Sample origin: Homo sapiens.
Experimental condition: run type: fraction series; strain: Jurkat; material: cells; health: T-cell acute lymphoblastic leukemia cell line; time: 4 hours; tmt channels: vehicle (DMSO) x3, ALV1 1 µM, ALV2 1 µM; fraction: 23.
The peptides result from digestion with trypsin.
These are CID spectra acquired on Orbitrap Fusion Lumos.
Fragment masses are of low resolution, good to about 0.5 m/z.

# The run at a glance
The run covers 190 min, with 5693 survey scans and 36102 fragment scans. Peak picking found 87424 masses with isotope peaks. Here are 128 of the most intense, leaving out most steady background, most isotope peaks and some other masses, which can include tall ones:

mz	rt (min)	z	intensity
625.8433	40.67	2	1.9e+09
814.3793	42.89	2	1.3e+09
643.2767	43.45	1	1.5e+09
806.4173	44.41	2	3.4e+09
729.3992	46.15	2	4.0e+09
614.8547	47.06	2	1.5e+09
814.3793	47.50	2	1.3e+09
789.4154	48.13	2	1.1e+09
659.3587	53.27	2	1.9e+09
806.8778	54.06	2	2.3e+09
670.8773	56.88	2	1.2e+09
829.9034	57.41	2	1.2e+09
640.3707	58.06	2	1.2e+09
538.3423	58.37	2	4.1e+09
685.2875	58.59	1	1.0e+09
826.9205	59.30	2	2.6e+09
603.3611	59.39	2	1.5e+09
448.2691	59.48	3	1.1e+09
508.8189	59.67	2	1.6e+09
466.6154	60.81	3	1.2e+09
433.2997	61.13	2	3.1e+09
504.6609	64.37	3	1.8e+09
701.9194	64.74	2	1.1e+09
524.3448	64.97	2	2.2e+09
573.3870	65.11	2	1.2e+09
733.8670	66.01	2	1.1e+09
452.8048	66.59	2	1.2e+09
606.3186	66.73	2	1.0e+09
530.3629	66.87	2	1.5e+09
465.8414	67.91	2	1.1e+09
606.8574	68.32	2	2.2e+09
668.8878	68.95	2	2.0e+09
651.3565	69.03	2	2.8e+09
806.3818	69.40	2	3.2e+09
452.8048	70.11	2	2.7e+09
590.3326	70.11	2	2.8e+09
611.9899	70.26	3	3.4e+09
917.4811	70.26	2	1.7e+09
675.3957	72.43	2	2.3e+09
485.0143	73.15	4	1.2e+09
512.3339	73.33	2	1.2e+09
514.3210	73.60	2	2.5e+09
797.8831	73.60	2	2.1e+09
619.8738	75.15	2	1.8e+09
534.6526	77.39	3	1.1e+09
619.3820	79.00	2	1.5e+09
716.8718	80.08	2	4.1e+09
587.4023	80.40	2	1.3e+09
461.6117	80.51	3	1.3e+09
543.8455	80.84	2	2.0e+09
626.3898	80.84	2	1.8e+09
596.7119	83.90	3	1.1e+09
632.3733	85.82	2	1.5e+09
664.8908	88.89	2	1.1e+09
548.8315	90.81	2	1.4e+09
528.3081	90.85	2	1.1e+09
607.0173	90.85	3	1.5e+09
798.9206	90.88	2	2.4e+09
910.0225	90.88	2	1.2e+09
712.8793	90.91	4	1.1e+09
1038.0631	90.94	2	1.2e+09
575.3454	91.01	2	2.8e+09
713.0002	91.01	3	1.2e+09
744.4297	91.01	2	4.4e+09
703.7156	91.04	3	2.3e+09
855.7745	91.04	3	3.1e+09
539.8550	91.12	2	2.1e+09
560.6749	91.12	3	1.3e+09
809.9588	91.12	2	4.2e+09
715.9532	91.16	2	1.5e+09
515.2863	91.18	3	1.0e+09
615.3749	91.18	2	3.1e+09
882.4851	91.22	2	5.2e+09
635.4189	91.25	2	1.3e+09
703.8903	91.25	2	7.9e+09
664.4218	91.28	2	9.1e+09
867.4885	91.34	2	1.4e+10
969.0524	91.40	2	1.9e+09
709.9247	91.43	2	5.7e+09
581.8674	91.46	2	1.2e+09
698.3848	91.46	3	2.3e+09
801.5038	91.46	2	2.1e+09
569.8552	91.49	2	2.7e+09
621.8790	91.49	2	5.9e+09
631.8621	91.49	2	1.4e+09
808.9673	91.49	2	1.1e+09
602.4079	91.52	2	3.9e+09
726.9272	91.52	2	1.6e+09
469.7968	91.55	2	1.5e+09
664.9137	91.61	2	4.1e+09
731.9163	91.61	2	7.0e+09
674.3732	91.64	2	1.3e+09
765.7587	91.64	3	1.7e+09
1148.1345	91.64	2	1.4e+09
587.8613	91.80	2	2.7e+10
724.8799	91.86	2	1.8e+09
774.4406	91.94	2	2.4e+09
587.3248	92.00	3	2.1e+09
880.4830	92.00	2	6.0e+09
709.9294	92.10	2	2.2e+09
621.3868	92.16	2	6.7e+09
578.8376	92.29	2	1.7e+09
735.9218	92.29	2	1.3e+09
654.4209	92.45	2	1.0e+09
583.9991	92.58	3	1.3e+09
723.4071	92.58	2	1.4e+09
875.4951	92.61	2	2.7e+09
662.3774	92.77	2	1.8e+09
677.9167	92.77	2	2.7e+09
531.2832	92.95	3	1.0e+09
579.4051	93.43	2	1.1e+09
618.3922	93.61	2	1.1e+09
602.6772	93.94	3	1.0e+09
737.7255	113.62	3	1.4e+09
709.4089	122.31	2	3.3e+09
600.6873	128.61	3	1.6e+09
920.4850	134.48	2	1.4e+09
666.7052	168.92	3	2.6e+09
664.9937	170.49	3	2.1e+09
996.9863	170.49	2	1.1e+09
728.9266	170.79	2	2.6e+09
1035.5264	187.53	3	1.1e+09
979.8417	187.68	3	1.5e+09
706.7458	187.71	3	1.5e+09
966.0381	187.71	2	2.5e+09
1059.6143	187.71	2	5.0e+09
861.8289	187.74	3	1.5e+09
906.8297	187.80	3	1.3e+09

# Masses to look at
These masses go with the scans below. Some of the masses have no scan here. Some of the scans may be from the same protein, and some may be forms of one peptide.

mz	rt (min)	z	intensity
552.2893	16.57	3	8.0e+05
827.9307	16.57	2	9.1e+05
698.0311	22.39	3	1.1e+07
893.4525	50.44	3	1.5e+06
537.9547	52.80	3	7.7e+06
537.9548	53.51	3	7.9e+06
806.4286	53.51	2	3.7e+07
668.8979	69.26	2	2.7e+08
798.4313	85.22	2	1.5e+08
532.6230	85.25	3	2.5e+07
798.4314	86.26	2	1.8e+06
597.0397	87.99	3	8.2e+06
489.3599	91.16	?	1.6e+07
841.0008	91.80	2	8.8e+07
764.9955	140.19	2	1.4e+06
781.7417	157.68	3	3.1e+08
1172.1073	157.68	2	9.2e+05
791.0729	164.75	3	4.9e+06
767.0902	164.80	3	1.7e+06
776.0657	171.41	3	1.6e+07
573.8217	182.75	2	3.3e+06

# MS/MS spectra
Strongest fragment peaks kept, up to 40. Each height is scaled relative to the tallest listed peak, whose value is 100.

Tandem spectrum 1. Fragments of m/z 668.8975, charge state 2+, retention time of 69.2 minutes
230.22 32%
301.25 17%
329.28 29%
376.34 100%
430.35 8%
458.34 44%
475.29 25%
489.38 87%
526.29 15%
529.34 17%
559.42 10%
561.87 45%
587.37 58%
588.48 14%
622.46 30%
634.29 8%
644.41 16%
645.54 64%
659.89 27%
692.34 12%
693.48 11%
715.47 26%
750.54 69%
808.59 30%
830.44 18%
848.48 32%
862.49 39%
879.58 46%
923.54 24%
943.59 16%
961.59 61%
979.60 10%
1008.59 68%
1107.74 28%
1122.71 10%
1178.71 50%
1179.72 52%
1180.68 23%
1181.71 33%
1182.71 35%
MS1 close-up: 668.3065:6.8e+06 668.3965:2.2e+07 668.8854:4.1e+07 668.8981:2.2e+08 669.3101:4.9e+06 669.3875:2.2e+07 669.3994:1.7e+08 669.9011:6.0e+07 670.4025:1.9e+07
Identified fragments: 376.34: y(1)+ +K(+229.16); 475.29: y(2)+ +V; 622.46: y(3)+ +F; 693.48: y(4)+ +A; 750.54: y(5)+ +G; 879.58: y(6)+ +E; 1008.59: y(7)+ +E; 329.28: b(1)+ +(+229.16)-V; 458.34: b(2)+ +E; 587.37: b(3)+ +E; 644.41: b(4)+ +G; 715.47: b(5)+ +A; 862.49: b(6)+ +F; 961.59: b(7)+ +V; 943.59: b(7)-H2O+; 301.25: a(1)+; 430.35: a(2)+; 559.42: a(3)+; 659.89: parent-H2O++; 588.48: b(3)+ M+1
Sequences that fit:
  (+229.16)-VEEGAFVK(+229.16) (confident, 99%)
Source protein: Differentially expressed in FDCP 6 homolog (DEF6, Q9H4E7)

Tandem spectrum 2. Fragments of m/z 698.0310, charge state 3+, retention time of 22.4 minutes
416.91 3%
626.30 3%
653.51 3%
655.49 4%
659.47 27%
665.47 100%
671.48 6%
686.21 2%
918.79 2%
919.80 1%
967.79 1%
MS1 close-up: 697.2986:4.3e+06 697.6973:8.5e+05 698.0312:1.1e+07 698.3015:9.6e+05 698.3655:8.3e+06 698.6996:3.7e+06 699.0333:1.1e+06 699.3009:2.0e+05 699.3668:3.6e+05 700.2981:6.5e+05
Identified fragments: 416.91: y(3)++ +VK(+229.16)K(+229.16); 686.21: b(4)-H3PO4+; 671.48: b(10)-H2O++; 665.47: parent-H3PO4+++
Sequences that fit:
  (+229.16)-S(+79.97)EEEQSSSSVK(+229.16)K(+229.16) (possible, 40%)
  (+229.16)-SEEEQS(+79.97)SSSVK(+229.16)K(+229.16) (unlikely, 5%)
Too few site-determining ions to place the modification firmly.
Source protein: Heterogeneous nuclear ribonucleoproteins C1/C2 (HNRNPC, P07910), if the peptide is right

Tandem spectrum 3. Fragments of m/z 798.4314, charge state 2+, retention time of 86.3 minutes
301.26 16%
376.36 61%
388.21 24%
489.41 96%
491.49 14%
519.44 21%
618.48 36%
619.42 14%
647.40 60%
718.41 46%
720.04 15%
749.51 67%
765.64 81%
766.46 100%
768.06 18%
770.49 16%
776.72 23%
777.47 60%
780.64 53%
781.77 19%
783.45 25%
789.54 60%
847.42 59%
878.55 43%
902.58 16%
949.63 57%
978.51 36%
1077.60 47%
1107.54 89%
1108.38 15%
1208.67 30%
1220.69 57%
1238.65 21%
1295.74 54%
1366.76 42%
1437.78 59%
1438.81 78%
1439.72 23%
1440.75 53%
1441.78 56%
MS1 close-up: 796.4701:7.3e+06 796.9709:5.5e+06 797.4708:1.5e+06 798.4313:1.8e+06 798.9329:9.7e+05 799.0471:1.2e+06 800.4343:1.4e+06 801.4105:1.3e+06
Identified fragments: 376.36: y(1)+ +K(+229.16); 489.41: y(2)+ +L; 618.48: y(3)+ +E; 749.51: y(4)+ +M; 878.55: y(5)+ +E; 949.63: y(6)+ +A; 1077.60: y(7)+ +Q; 1208.67: y(8)+ +M; 1295.74: y(9)+ +S; 301.26: b(1)+ +(+229.16)-A; 388.21: b(2)+ +S; 519.44: b(3)+ +M; 647.40: b(4)+ +Q; 718.41: b(5)+ +A; 847.42: b(6)+ +E; 978.51: b(7)+ +M; 1107.54: b(8)+ +E; 1220.69: b(9)+ +L; 491.49: a(3)+; 789.54: parent-H2O++; 1108.38: b(8)+ M+1
Sequences that fit:
  (+229.16)-ASMQAEMELK(+229.16) (confident, 99%)
Source protein: Differentially expressed in FDCP 6 homolog (DEF6, Q9H4E7)

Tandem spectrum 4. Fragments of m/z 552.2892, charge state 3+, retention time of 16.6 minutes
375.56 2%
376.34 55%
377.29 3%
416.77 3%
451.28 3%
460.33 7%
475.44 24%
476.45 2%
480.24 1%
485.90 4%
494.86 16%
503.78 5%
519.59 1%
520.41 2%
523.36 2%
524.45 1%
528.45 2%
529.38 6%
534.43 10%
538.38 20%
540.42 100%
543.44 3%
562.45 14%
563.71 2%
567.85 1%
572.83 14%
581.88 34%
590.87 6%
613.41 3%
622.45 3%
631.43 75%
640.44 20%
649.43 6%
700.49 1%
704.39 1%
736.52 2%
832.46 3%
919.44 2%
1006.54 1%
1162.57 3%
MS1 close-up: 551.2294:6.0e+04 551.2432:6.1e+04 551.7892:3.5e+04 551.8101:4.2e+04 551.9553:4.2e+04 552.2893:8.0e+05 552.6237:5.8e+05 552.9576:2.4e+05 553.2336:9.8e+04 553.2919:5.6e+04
Identified fragments: 376.34: y(1)+ +K(+229.16); 475.44: y(2)+ +V; 562.45: y(3)+ +S; 649.43: y(4)+ +S; 736.52: y(5)+ +S; 540.42: y(8)++ +EQS; 704.39: b(4)+; 832.46: b(5)+ +Q; 416.77: b(5)++; 919.44: b(6)+ +S; 460.33: b(6)++; 1006.54: b(7)+ +S; 503.78: b(7)++; 590.87: b(9)++ +SS; 640.44: b(10)++ +V; 451.28: b(6)-H2O++; 494.86: b(7)-H2O++; 538.38: b(8)-H2O++; 1162.57: b(9)-H2O+; 581.88: b(9)-H2O++; 631.43: b(10)-H2O++ or y(4)-H2O+; 377.29: y(1)+ M+1; 476.45: y(2)+ M+1
Sequences that fit:
  (+229.16)-SEEEQSSSSVK(+229.16) (confident, 99%)
Source protein: Heterogeneous nuclear ribonucleoproteins C1/C2 (HNRNPC, P07910)

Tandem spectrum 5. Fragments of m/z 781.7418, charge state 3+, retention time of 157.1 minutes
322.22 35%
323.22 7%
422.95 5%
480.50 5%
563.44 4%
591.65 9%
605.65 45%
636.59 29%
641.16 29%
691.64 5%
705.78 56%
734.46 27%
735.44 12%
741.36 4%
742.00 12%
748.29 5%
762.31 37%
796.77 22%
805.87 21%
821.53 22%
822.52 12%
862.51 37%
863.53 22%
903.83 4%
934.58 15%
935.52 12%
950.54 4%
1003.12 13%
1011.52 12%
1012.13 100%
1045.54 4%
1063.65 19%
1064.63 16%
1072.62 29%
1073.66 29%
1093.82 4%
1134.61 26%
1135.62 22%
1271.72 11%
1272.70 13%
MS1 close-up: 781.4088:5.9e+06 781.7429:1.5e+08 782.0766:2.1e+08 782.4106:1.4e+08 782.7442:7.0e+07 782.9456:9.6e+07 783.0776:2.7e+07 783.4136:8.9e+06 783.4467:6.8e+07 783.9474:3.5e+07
Identified fragments: 322.22: y(2)+ +FR; 821.53: y(7)+; 934.58: y(8)+ +L; 1063.65: y(9)+ +E; 1134.61: y(10)+ +A; 1271.72: y(11)+ +H; 636.59: y(11)++; 741.36: y(13)++ +PI; 563.44: b(2)+ +(+229.16)-WF; 862.51: b(5)+ +NGQ; 480.50: b(6)++ +P; 1072.62: b(7)+ +I; 605.65: b(8)++ +H; 641.16: b(9)++ +A; 705.78: b(10)++ +E; 762.31: b(11)++ +L; 903.83: b(14)++ +SPV; 1011.52: b(16)++ +TD; 1045.54: y(9)-H2O+; 734.46: y(6)+ or b(4)+; 805.87: y(14)++ or b(12)++; 822.52: y(7)+ M+1; 863.53: b(5)+ M+1; 935.52: y(8)+ M+1; 1064.63: y(9)+ M+1; 1135.62: y(10)+ M+1
Sequences that fit:
  (+229.16)-WFNGQPIHAELSPVTDFR (confident, 99%)
Source protein: Splicing factor U2AF 35 kDa subunit (U2AF1, Q01081)

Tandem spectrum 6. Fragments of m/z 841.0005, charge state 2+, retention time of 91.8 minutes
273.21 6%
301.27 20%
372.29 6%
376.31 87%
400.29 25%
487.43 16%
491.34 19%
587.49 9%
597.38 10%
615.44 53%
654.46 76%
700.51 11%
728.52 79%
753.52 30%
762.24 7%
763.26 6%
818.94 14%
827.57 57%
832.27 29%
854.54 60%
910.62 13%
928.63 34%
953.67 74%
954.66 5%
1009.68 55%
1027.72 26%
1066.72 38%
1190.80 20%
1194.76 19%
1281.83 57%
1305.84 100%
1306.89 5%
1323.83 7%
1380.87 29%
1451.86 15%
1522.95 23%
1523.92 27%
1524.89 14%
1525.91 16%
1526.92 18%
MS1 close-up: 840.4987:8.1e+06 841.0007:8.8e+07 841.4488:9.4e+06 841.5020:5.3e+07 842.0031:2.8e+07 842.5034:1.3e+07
Identified fragments: 376.31: y(1)+ +K(+229.16); 491.34: y(2)+ +D; 654.46: y(3)+ +Y; 753.52: y(4)+ +V; 854.54: y(5)+ +T; 953.67: y(6)+ +V; 1066.72: y(7)+ +I; 1194.76: y(8)+ +Q; 1281.83: y(9)+ +S; 1380.87: y(10)+ +V; 301.27: b(1)+ +(+229.16)-A; 400.29: b(2)+ +V; 487.43: b(3)+ +S; 615.44: b(4)+ +Q; 728.52: b(5)+ +I; 827.57: b(6)+ +V; 928.63: b(7)+ +T; 1027.72: b(8)+ +V; 1190.80: b(9)+ +Y; 1305.84: b(10)+ +D; 597.38: b(4)-H2O+; 910.62: b(7)-H2O+; 1009.68: b(8)-H2O+; 273.21: a(1)+; 372.29: a(2)+; 587.49: a(4)+; 700.51: a(5)+; 832.27: parent-H2O++; 954.66: y(6)+ M+1; 1306.89: b(10)+ M+1
Sequences that fit:
  (+229.16)-AVSQIVTVYDK(+229.16) (confident, 99%)
Source protein: E3 ubiquitin-protein ligase BRE1A (RNF20, Q5VTR2)

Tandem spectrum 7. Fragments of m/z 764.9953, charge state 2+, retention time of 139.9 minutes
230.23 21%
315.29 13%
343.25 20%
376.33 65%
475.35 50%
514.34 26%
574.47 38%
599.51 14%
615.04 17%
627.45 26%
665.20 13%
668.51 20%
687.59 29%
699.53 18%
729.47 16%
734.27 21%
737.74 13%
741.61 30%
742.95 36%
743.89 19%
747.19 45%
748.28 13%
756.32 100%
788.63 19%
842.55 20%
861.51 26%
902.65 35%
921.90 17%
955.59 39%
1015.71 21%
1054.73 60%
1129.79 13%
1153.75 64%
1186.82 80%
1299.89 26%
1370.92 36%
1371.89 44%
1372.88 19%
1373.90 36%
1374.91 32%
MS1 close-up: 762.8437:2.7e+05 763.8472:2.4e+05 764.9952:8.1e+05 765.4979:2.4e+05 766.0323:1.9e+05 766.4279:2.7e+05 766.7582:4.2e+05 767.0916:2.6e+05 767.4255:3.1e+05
Identified fragments: 376.33: y(1)+ +K(+229.16); 475.35: y(2)+ +V; 574.47: y(3)+ +V; 687.59: y(4)+ +L; 788.63: y(5)+ +T; 902.65: y(6)+ +N; 1015.71: y(7)+ +L; 1129.79: y(8)+ +N; 1186.82: y(9)+ +G; 343.25: b(1)+ +(+229.16)-I; 514.34: b(3)+ +GN; 627.45: b(4)+ +L; 741.61: b(5)+ +N; 842.55: b(6)+ +T; 955.59: b(7)+ +L; 1054.73: b(8)+ +V; 1153.75: b(9)+ +V; 315.29: a(1)+; 599.51: a(4)+; 756.32: parent-H2O++
Sequences that fit:
  (+229.16)-IGNLNTLVVK(+229.16) (confident, 99%)
Source protein: Heterogeneous nuclear ribonucleoproteins C1/C2 (HNRNPC, P07910) (or a close relative)

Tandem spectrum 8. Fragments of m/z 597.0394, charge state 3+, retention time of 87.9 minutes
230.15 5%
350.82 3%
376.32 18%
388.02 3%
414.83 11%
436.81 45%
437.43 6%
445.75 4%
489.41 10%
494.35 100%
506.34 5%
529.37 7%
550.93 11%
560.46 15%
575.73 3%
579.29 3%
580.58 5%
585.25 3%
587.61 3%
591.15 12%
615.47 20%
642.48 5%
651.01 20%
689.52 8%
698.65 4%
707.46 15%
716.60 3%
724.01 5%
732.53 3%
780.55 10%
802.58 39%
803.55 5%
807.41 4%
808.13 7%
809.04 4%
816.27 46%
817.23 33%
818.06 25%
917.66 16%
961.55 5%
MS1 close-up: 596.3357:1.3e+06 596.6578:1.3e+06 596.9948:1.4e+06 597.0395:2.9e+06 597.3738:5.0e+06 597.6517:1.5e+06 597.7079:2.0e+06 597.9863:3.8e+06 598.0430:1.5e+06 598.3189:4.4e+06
Identified fragments: 376.32: y(1)+ +K(+229.16); 489.41: y(2)+ +I; 560.46: y(3)+ +A; 689.52: y(4)+ +Q(+0.98); 802.58: y(5)+ +L; 917.66: y(6)+ +D; 724.01: y(9)++ +K(+229.16)GD; 350.82: b(2)++ +(+229.16)-LK(+229.16); 436.81: b(4)++ +GD; 494.35: b(5)++ +D; 550.93: b(6)++ +L; 615.47: b(7)++ +Q(+0.98); 651.01: b(8)++ +A; 707.46: b(9)++ +I; 698.65: b(9)-H2O++; 591.15: parent-H2O+++; 803.55: y(5)+ M+1
Sequences that fit:
  (+229.16)-LK(+229.16)GDDLQ(+0.98)AIK(+229.16) (confident, 99%)
Source protein: Heterogeneous nuclear ribonucleoproteins C1/C2 (HNRNPC, P07910) (or a close relative)

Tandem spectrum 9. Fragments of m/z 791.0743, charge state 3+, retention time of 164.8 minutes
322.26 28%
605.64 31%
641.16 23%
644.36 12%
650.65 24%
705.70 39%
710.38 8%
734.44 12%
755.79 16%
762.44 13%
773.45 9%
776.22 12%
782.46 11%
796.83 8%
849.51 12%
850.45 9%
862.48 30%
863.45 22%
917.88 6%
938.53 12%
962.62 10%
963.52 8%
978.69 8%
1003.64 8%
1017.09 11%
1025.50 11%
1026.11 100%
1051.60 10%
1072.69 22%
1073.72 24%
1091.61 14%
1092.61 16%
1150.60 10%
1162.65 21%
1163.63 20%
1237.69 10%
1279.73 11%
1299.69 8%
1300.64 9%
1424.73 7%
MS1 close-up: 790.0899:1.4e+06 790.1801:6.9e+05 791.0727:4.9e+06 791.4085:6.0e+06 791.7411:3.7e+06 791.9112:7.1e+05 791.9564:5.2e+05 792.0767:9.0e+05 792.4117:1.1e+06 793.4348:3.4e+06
Relative to scan 5, the neutral mass is about 28.00 Da heavier. Recurring here: scan 5's b(5)+, b(7)+, b(8)++, b(9)++, b(10)++ and y(2)+. Shifted by that mass, divided by the ion's charge: scan 5's b(16)++ to 1025.50, y(7)+ to 849.51, y(8)+ to 962.62, y(9)+ to 1091.61, y(10)+ to 1162.65.
Identified fragments: 322.26: y(2)+ +FR; 762.44: y(6)+; 849.51: y(7)+ +S; 962.62: y(8)+ +L; 1091.61: y(9)+ +E; 1162.65: y(10)+ +A; 1299.69: y(11)+ +H; 650.65: y(11)++; 755.79: y(13)++ +PI; 978.69: y(17)++; 734.44: b(4)+; 862.48: b(5)+ +Q; 1072.69: b(7)+ +PI; 605.64: b(8)++ +H; 641.16: b(9)++ +A; 705.70: b(10)++ +E; 1025.50: b(16)++; 850.45: y(7)+ M+1
Sequences that fit:
  (+229.16)-WFNGQPIHAELSPVT(+27.99)DFR (likely, 70%)
  (+229.16)-WFNGQPIHAELS(+27.99)PVTDFR (unlikely, 10%)
Too few site-determining ions to place the modification firmly.
Source protein: Splicing factor U2AF 35 kDa subunit (U2AF1, Q01081), if the peptide is right

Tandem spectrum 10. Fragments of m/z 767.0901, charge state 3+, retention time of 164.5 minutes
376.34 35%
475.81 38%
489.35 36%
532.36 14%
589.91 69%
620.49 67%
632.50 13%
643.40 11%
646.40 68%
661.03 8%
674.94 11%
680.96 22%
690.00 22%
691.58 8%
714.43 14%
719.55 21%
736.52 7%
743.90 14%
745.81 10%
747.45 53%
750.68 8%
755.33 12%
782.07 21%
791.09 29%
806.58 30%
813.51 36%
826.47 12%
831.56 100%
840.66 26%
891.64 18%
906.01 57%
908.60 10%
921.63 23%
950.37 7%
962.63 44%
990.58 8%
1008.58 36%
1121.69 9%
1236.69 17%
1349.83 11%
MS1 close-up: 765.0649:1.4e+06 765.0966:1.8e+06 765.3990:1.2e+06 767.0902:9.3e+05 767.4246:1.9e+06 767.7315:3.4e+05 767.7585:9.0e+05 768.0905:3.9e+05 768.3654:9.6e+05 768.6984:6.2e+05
Identified fragments: 376.34: y(1)+ +K(+229.16); 489.35: y(2)+ +L; 620.49: y(3)+ +M; 719.55: y(4)+ +V; 806.58: y(5)+ +S; 921.63: y(6)+ +D; 1008.58: y(7)+ +S; 1121.69: y(8)+ +L; 1236.69: y(9)+ +D; 1349.83: y(10)+ +L; 743.90: y(11)++ +H; 714.43: b(4)+; 813.51: b(5)+ +V; 950.37: b(6)+ +H; 475.81: b(6)++; 532.36: b(7)++ +L; 589.91: b(8)++ +D; 646.40: b(9)++ +L; 690.00: b(10)++ +S; 747.45: b(11)++ +D; 791.09: b(12)++ +S; 840.66: b(13)++ +V; 906.01: b(14)++ +M; 962.63: b(15)++ +L; 990.58: y(7)-H2O+; 680.96: b(10)-H2O++; 782.07: b(12)-H2O++; 831.56: b(13)-H2O++
Sequences that fit:
  (+229.16)-C(+57.02)PNLVHLDLSDSVMLK(+229.16) (confident, 99%)
Source protein: S-phase kinase-associated protein 2 (SKP2, Q13309)

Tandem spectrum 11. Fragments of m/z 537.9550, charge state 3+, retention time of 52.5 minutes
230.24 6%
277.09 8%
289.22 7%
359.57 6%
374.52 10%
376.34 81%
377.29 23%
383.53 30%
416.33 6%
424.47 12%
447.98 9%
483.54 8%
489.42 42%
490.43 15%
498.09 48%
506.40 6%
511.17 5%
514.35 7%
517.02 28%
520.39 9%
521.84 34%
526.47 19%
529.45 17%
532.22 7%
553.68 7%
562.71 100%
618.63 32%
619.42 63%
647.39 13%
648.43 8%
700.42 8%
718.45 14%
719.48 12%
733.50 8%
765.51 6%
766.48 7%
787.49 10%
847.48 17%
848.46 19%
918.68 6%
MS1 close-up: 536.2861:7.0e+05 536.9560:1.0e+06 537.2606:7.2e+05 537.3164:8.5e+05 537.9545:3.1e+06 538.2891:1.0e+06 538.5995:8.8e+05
Relative to scan 3, the neutral mass is about 15.99 Da heavier. Shared peaks include that scan's b(4)+, b(5)+, b(6)+, y(1)+ and y(2)+. Shifted by that mass: that scan's y(4)+ to 765.51.
Identified fragments: 376.34: y(1)+ +K(+229.16); 489.42: y(2)+ +L; 765.51: y(4)+ +M(+15.99)E; 383.53: y(4)++; 447.98: y(5)++ +E; 483.54: y(6)++ +A; 647.39: b(4)+; 718.45: b(5)+ +A; 847.48: b(6)+ +E; 424.47: b(6)++; 498.09: b(7)++ +M(+15.99); 562.71: b(8)++ +E; 700.42: b(5)-H2O+; 618.63: y(3)+ or b(9)++; 532.22: parent-H2O+++; 377.29: y(1)+ M+1; 490.43: y(2)+ M+1
Sequences that fit:
  (+229.16)-ASMQAEM(+15.99)ELK(+229.16) (confident, 99%)
Source protein: Differentially expressed in FDCP 6 homolog (DEF6, Q9H4E7)

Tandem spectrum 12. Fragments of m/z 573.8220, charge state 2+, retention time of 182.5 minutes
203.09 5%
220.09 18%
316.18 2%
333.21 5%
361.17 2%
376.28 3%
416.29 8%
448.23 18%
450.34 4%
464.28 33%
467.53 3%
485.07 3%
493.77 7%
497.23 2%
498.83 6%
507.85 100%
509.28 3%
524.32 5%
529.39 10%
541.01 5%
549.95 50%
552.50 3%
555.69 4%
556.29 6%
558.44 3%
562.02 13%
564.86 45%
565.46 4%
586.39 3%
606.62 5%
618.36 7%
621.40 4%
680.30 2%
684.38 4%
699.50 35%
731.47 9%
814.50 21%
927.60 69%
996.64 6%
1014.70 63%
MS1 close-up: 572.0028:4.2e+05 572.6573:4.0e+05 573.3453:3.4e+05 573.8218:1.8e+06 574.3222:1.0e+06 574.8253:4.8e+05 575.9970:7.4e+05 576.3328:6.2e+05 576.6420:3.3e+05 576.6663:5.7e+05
Identified fragments: 220.09: y(2)+ +SN; 333.21: y(3)+ +L; 448.23: y(4)+ +D; 618.36: y(6)+ +GL; 731.47: y(7)+ +I; 416.29: b(1)+ +(+229.16)-W; 529.39: b(2)+ +I; 586.39: b(3)+ +G; 699.50: b(4)+ +L; 814.50: b(5)+ +D; 927.60: b(6)+ +L; 1014.70: b(7)+ +S; 203.09: y(2)-NH3+; 316.18: y(3)-NH3+; 996.64: b(7)-H2O+; 558.44: a(3)+; 564.86: parent-H2O++
Sequences that fit:
  (+229.16)-WIGLDLSN (confident, 99%)
Source protein: T-complex protein 1 subunit alpha (TCP1, P17987)

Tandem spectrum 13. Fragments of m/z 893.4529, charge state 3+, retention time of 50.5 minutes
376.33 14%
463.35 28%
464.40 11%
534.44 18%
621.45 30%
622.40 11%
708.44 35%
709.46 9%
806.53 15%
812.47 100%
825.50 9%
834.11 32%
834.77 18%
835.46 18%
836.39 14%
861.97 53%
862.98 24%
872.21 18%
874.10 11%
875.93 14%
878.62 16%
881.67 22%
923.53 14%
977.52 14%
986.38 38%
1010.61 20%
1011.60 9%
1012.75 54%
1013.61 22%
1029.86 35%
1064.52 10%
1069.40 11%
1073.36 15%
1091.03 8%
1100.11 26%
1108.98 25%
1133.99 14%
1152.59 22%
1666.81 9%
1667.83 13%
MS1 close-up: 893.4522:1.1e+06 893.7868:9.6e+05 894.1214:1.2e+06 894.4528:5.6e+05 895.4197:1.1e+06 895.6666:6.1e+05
Identified fragments: 376.33: y(1)+ +K(+229.16); 463.35: y(2)+ +S; 534.44: y(3)+ +A; 621.45: y(4)+ +S; 708.44: y(5)+ +S; 923.53: y(7)+ +SQ; 1010.61: y(8)+ +S; 1666.81: y(14)+; 834.11: y(14)++; 1012.75: y(15)++ +K(+229.16); 1069.40: y(16)++ +L; 1133.99: y(17)++ +E; 812.47: y(19)+++ +PA; 878.62: b(14)++; 986.38: b(16)++ +SQ; 1029.86: b(17)++ +S; 1073.36: b(18)++ +S; 1108.98: b(19)++ +A; 464.40: y(2)+ M+1; 622.40: y(4)+ M+1; 709.46: y(5)+ M+1; 1011.60: y(8)+ M+1
Sequences that fit:
  DEPAELK(+229.16)PDSEDLSSQSSASK(+229.16) (confident, 99%)
Source protein: E3 ubiquitin-protein ligase BRE1A (RNF20, Q5VTR2)

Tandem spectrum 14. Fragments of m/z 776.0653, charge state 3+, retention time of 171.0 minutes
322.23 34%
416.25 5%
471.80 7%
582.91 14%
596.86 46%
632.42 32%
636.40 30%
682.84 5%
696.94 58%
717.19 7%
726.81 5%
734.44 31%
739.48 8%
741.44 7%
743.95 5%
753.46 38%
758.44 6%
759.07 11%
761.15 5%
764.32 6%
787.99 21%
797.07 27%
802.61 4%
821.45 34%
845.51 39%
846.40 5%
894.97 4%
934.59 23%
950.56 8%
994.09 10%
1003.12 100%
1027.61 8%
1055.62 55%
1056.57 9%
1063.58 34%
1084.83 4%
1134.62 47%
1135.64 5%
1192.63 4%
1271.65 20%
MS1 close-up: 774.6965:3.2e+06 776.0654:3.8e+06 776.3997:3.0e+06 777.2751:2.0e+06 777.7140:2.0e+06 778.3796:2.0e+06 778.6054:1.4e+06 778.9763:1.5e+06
Relative to scan 5, this peptide measures about 17.03 Da lighter. Recurring here: scan 5's y(2)+, y(7)+, y(8)+, y(9)+, y(10)+, y(11)+, y(11)++ and y(13)++. Moved by the same mass, divided by the ion's charge: that scan's b(6)++ to 471.80, b(7)+ to 1055.62, b(8)++ to 596.86, b(10)++ to 696.94, b(11)++ to 753.46.
Identified fragments: 322.23: y(2)+ +FR; 734.44: y(6)+; 821.45: y(7)+ +S; 934.59: y(8)+ +L; 1063.58: y(9)+ +E; 1134.62: y(10)+ +A; 1271.65: y(11)+ +H; 636.40: y(11)++; 741.44: y(13)++ +PI; 416.25: b(1)+ +(+229.16)-W; 471.80: b(6)++; 1055.62: b(7)+ +I; 1192.63: b(8)+ +H; 596.86: b(8)++; 696.94: b(10)++ +AE; 753.46: b(11)++ +L; 797.07: b(12)++ +S; 894.97: b(14)++ +PV; 1003.12: b(16)++ +TD; 787.99: b(12)-H2O++; 994.09: b(16)-H2O++; 1027.61: a(7)+; 632.42: a(3)+ or b(9)++; 845.51: b(13)++ or b(5)+; 1056.57: b(7)+ M+1; 1135.64: y(10)+ M+1
Sequences that fit:
  (+229.16)-WFN(-17.03)GQPIHAELSPVTDFR (likely, 70%)
Source protein: Splicing factor U2AF 35 kDa subunit (U2AF1, Q01081), if the peptide is right

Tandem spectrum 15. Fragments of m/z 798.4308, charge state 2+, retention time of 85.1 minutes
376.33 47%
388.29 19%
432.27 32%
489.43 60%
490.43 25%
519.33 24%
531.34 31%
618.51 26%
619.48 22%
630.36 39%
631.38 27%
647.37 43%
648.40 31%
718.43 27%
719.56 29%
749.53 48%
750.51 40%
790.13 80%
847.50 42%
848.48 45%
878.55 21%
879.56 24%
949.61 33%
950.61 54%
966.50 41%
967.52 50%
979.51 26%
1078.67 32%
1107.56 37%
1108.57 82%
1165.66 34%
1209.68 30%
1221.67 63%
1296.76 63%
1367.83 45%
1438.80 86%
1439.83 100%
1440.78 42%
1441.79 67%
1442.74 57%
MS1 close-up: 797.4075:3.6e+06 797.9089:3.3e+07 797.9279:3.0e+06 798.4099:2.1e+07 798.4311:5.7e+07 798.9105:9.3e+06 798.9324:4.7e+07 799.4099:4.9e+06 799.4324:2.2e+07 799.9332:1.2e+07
The same precursor as scan 3. Recurring here: that scan's b(6)+, b(8)+, y(1)+, y(2)+, y(3)+, y(4)+, y(5)+ and y(6)+.
Identified fragments: 376.33: y(1)+ +K(+229.16); 489.43: y(2)+ +L; 618.51: y(3)+ +E; 749.53: y(4)+ +M; 878.55: y(5)+ +E; 949.61: y(6)+ +A; 388.29: b(2)+ +(+229.16)-AS; 519.33: b(3)+ +M; 647.37: b(4)+ +Q; 718.43: b(5)+ +A; 847.50: b(6)+ +E; 1107.56: b(8)+ +ME; 630.36: b(4)-NH3+; 490.43: y(2)+ M+1
Sequences that fit:
  (+229.16)-ASMQAEMELK(+229.16) (confident, 99%)
Source protein: Differentially expressed in FDCP 6 homolog (DEF6, Q9H4E7)

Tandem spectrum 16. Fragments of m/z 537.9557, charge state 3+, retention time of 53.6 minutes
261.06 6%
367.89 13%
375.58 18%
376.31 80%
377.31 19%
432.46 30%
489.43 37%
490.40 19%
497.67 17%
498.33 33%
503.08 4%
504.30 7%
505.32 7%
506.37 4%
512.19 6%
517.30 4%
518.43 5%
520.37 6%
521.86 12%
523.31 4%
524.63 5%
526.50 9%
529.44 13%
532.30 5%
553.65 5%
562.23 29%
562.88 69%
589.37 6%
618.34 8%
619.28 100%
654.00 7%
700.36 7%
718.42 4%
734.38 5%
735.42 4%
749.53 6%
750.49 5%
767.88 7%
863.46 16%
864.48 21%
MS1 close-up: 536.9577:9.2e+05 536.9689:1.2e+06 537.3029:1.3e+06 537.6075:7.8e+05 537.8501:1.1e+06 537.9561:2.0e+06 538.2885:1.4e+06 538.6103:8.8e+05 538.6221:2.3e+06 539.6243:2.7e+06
The same precursor as scan 11. A modification may sit on another residue here, which would move the fragments between the two sites. Shared peaks include scan 11's b(7)++, b(8)++, y(1)+ and y(2)+.
Identified fragments: 376.31: y(1)+ +K(+229.16); 489.43: y(2)+ +L; 618.34: y(3)+ +E; 749.53: y(4)+ +M; 734.38: b(5)+; 367.89: b(5)++; 863.46: b(6)+ +E; 432.46: b(6)++; 497.67: b(7)++ +M; 562.23: b(8)++ +E; 619.28: b(9)++ +L; 517.30: b(3)-H2O+; 377.31: y(1)+ M+1
Sequences that fit:
  (+229.16)-ASM(+15.99)QAEMELK(+229.16) (confident, 99%)
Source protein: Differentially expressed in FDCP 6 homolog (DEF6, Q9H4E7)

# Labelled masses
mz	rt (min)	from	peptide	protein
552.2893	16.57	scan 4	(+229.16)-SEEEQSSSSVK(+229.16)	HNRNPC
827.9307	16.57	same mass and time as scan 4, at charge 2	(+229.16)-SEEEQSSSSVK(+229.16)	HNRNPC
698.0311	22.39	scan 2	(+229.16)-S(+79.97)EEEQSSSSVK(+229.16)K(+229.16) (only a guess)	HNRNPC, if the peptide is right
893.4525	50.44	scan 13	DEPAELK(+229.16)PDSEDLSSQSSASK(+229.16)	RNF20
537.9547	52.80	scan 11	(+229.16)-ASMQAEM(+15.99)ELK(+229.16)	DEF6
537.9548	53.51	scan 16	(+229.16)-ASM(+15.99)QAEMELK(+229.16)	DEF6
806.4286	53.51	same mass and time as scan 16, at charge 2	(+229.16)-ASM(+15.99)QAEMELK(+229.16)	DEF6
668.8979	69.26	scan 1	(+229.16)-VEEGAFVK(+229.16)	DEF6
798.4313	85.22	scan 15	(+229.16)-ASMQAEMELK(+229.16)	DEF6
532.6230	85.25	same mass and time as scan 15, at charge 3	(+229.16)-ASMQAEMELK(+229.16)	DEF6
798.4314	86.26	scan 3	(+229.16)-ASMQAEMELK(+229.16)	DEF6
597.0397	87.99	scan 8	(+229.16)-LK(+229.16)GDDLQ(+0.98)AIK(+229.16)	HNRNPC (or a close relative)
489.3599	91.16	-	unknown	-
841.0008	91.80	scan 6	(+229.16)-AVSQIVTVYDK(+229.16)	RNF20
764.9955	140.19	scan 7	(+229.16)-IGNLNTLVVK(+229.16)	HNRNPC (or a close relative)
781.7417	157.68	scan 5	(+229.16)-WFNGQPIHAELSPVTDFR	U2AF1
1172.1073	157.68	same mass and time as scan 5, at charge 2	(+229.16)-WFNGQPIHAELSPVTDFR	U2AF1
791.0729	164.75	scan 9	(+229.16)-WFNGQPIHAELSPVT(+27.99)DFR (uncertain)	U2AF1, if the peptide is right
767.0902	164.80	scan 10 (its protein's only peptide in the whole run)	(+229.16)-C(+57.02)PNLVHLDLSDSVMLK(+229.16)	SKP2 (rests on one peptide)
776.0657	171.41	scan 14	(+229.16)-WFN(-17.03)GQPIHAELSPVTDFR (uncertain)	U2AF1, if the peptide is right
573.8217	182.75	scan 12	(+229.16)-WIGLDLSN	TCP1

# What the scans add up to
- Scans 1, 3, 11, 15 and 16: 2 peptides of Differentially expressed in FDCP 6 homolog (DEF6, Q9H4E7). These scans cover residues 80-87 and 408-417 of its 631 residues.
- Scans 4, 7 and 8: 3 peptides of Heterogeneous nuclear ribonucleoproteins C1/C2 (HNRNPC, P07910). These scans cover residues 20-29, 188-197 and 233-243 of its 306 residues. 2 of the peptides could also come from a close relative. Scan 2 may belong here too.
- Scans 6 and 13: 2 peptides of E3 ubiquitin-protein ligase BRE1A (RNF20, Q5VTR2). These scans cover residues 184-194 and 531-551 of its 975 residues.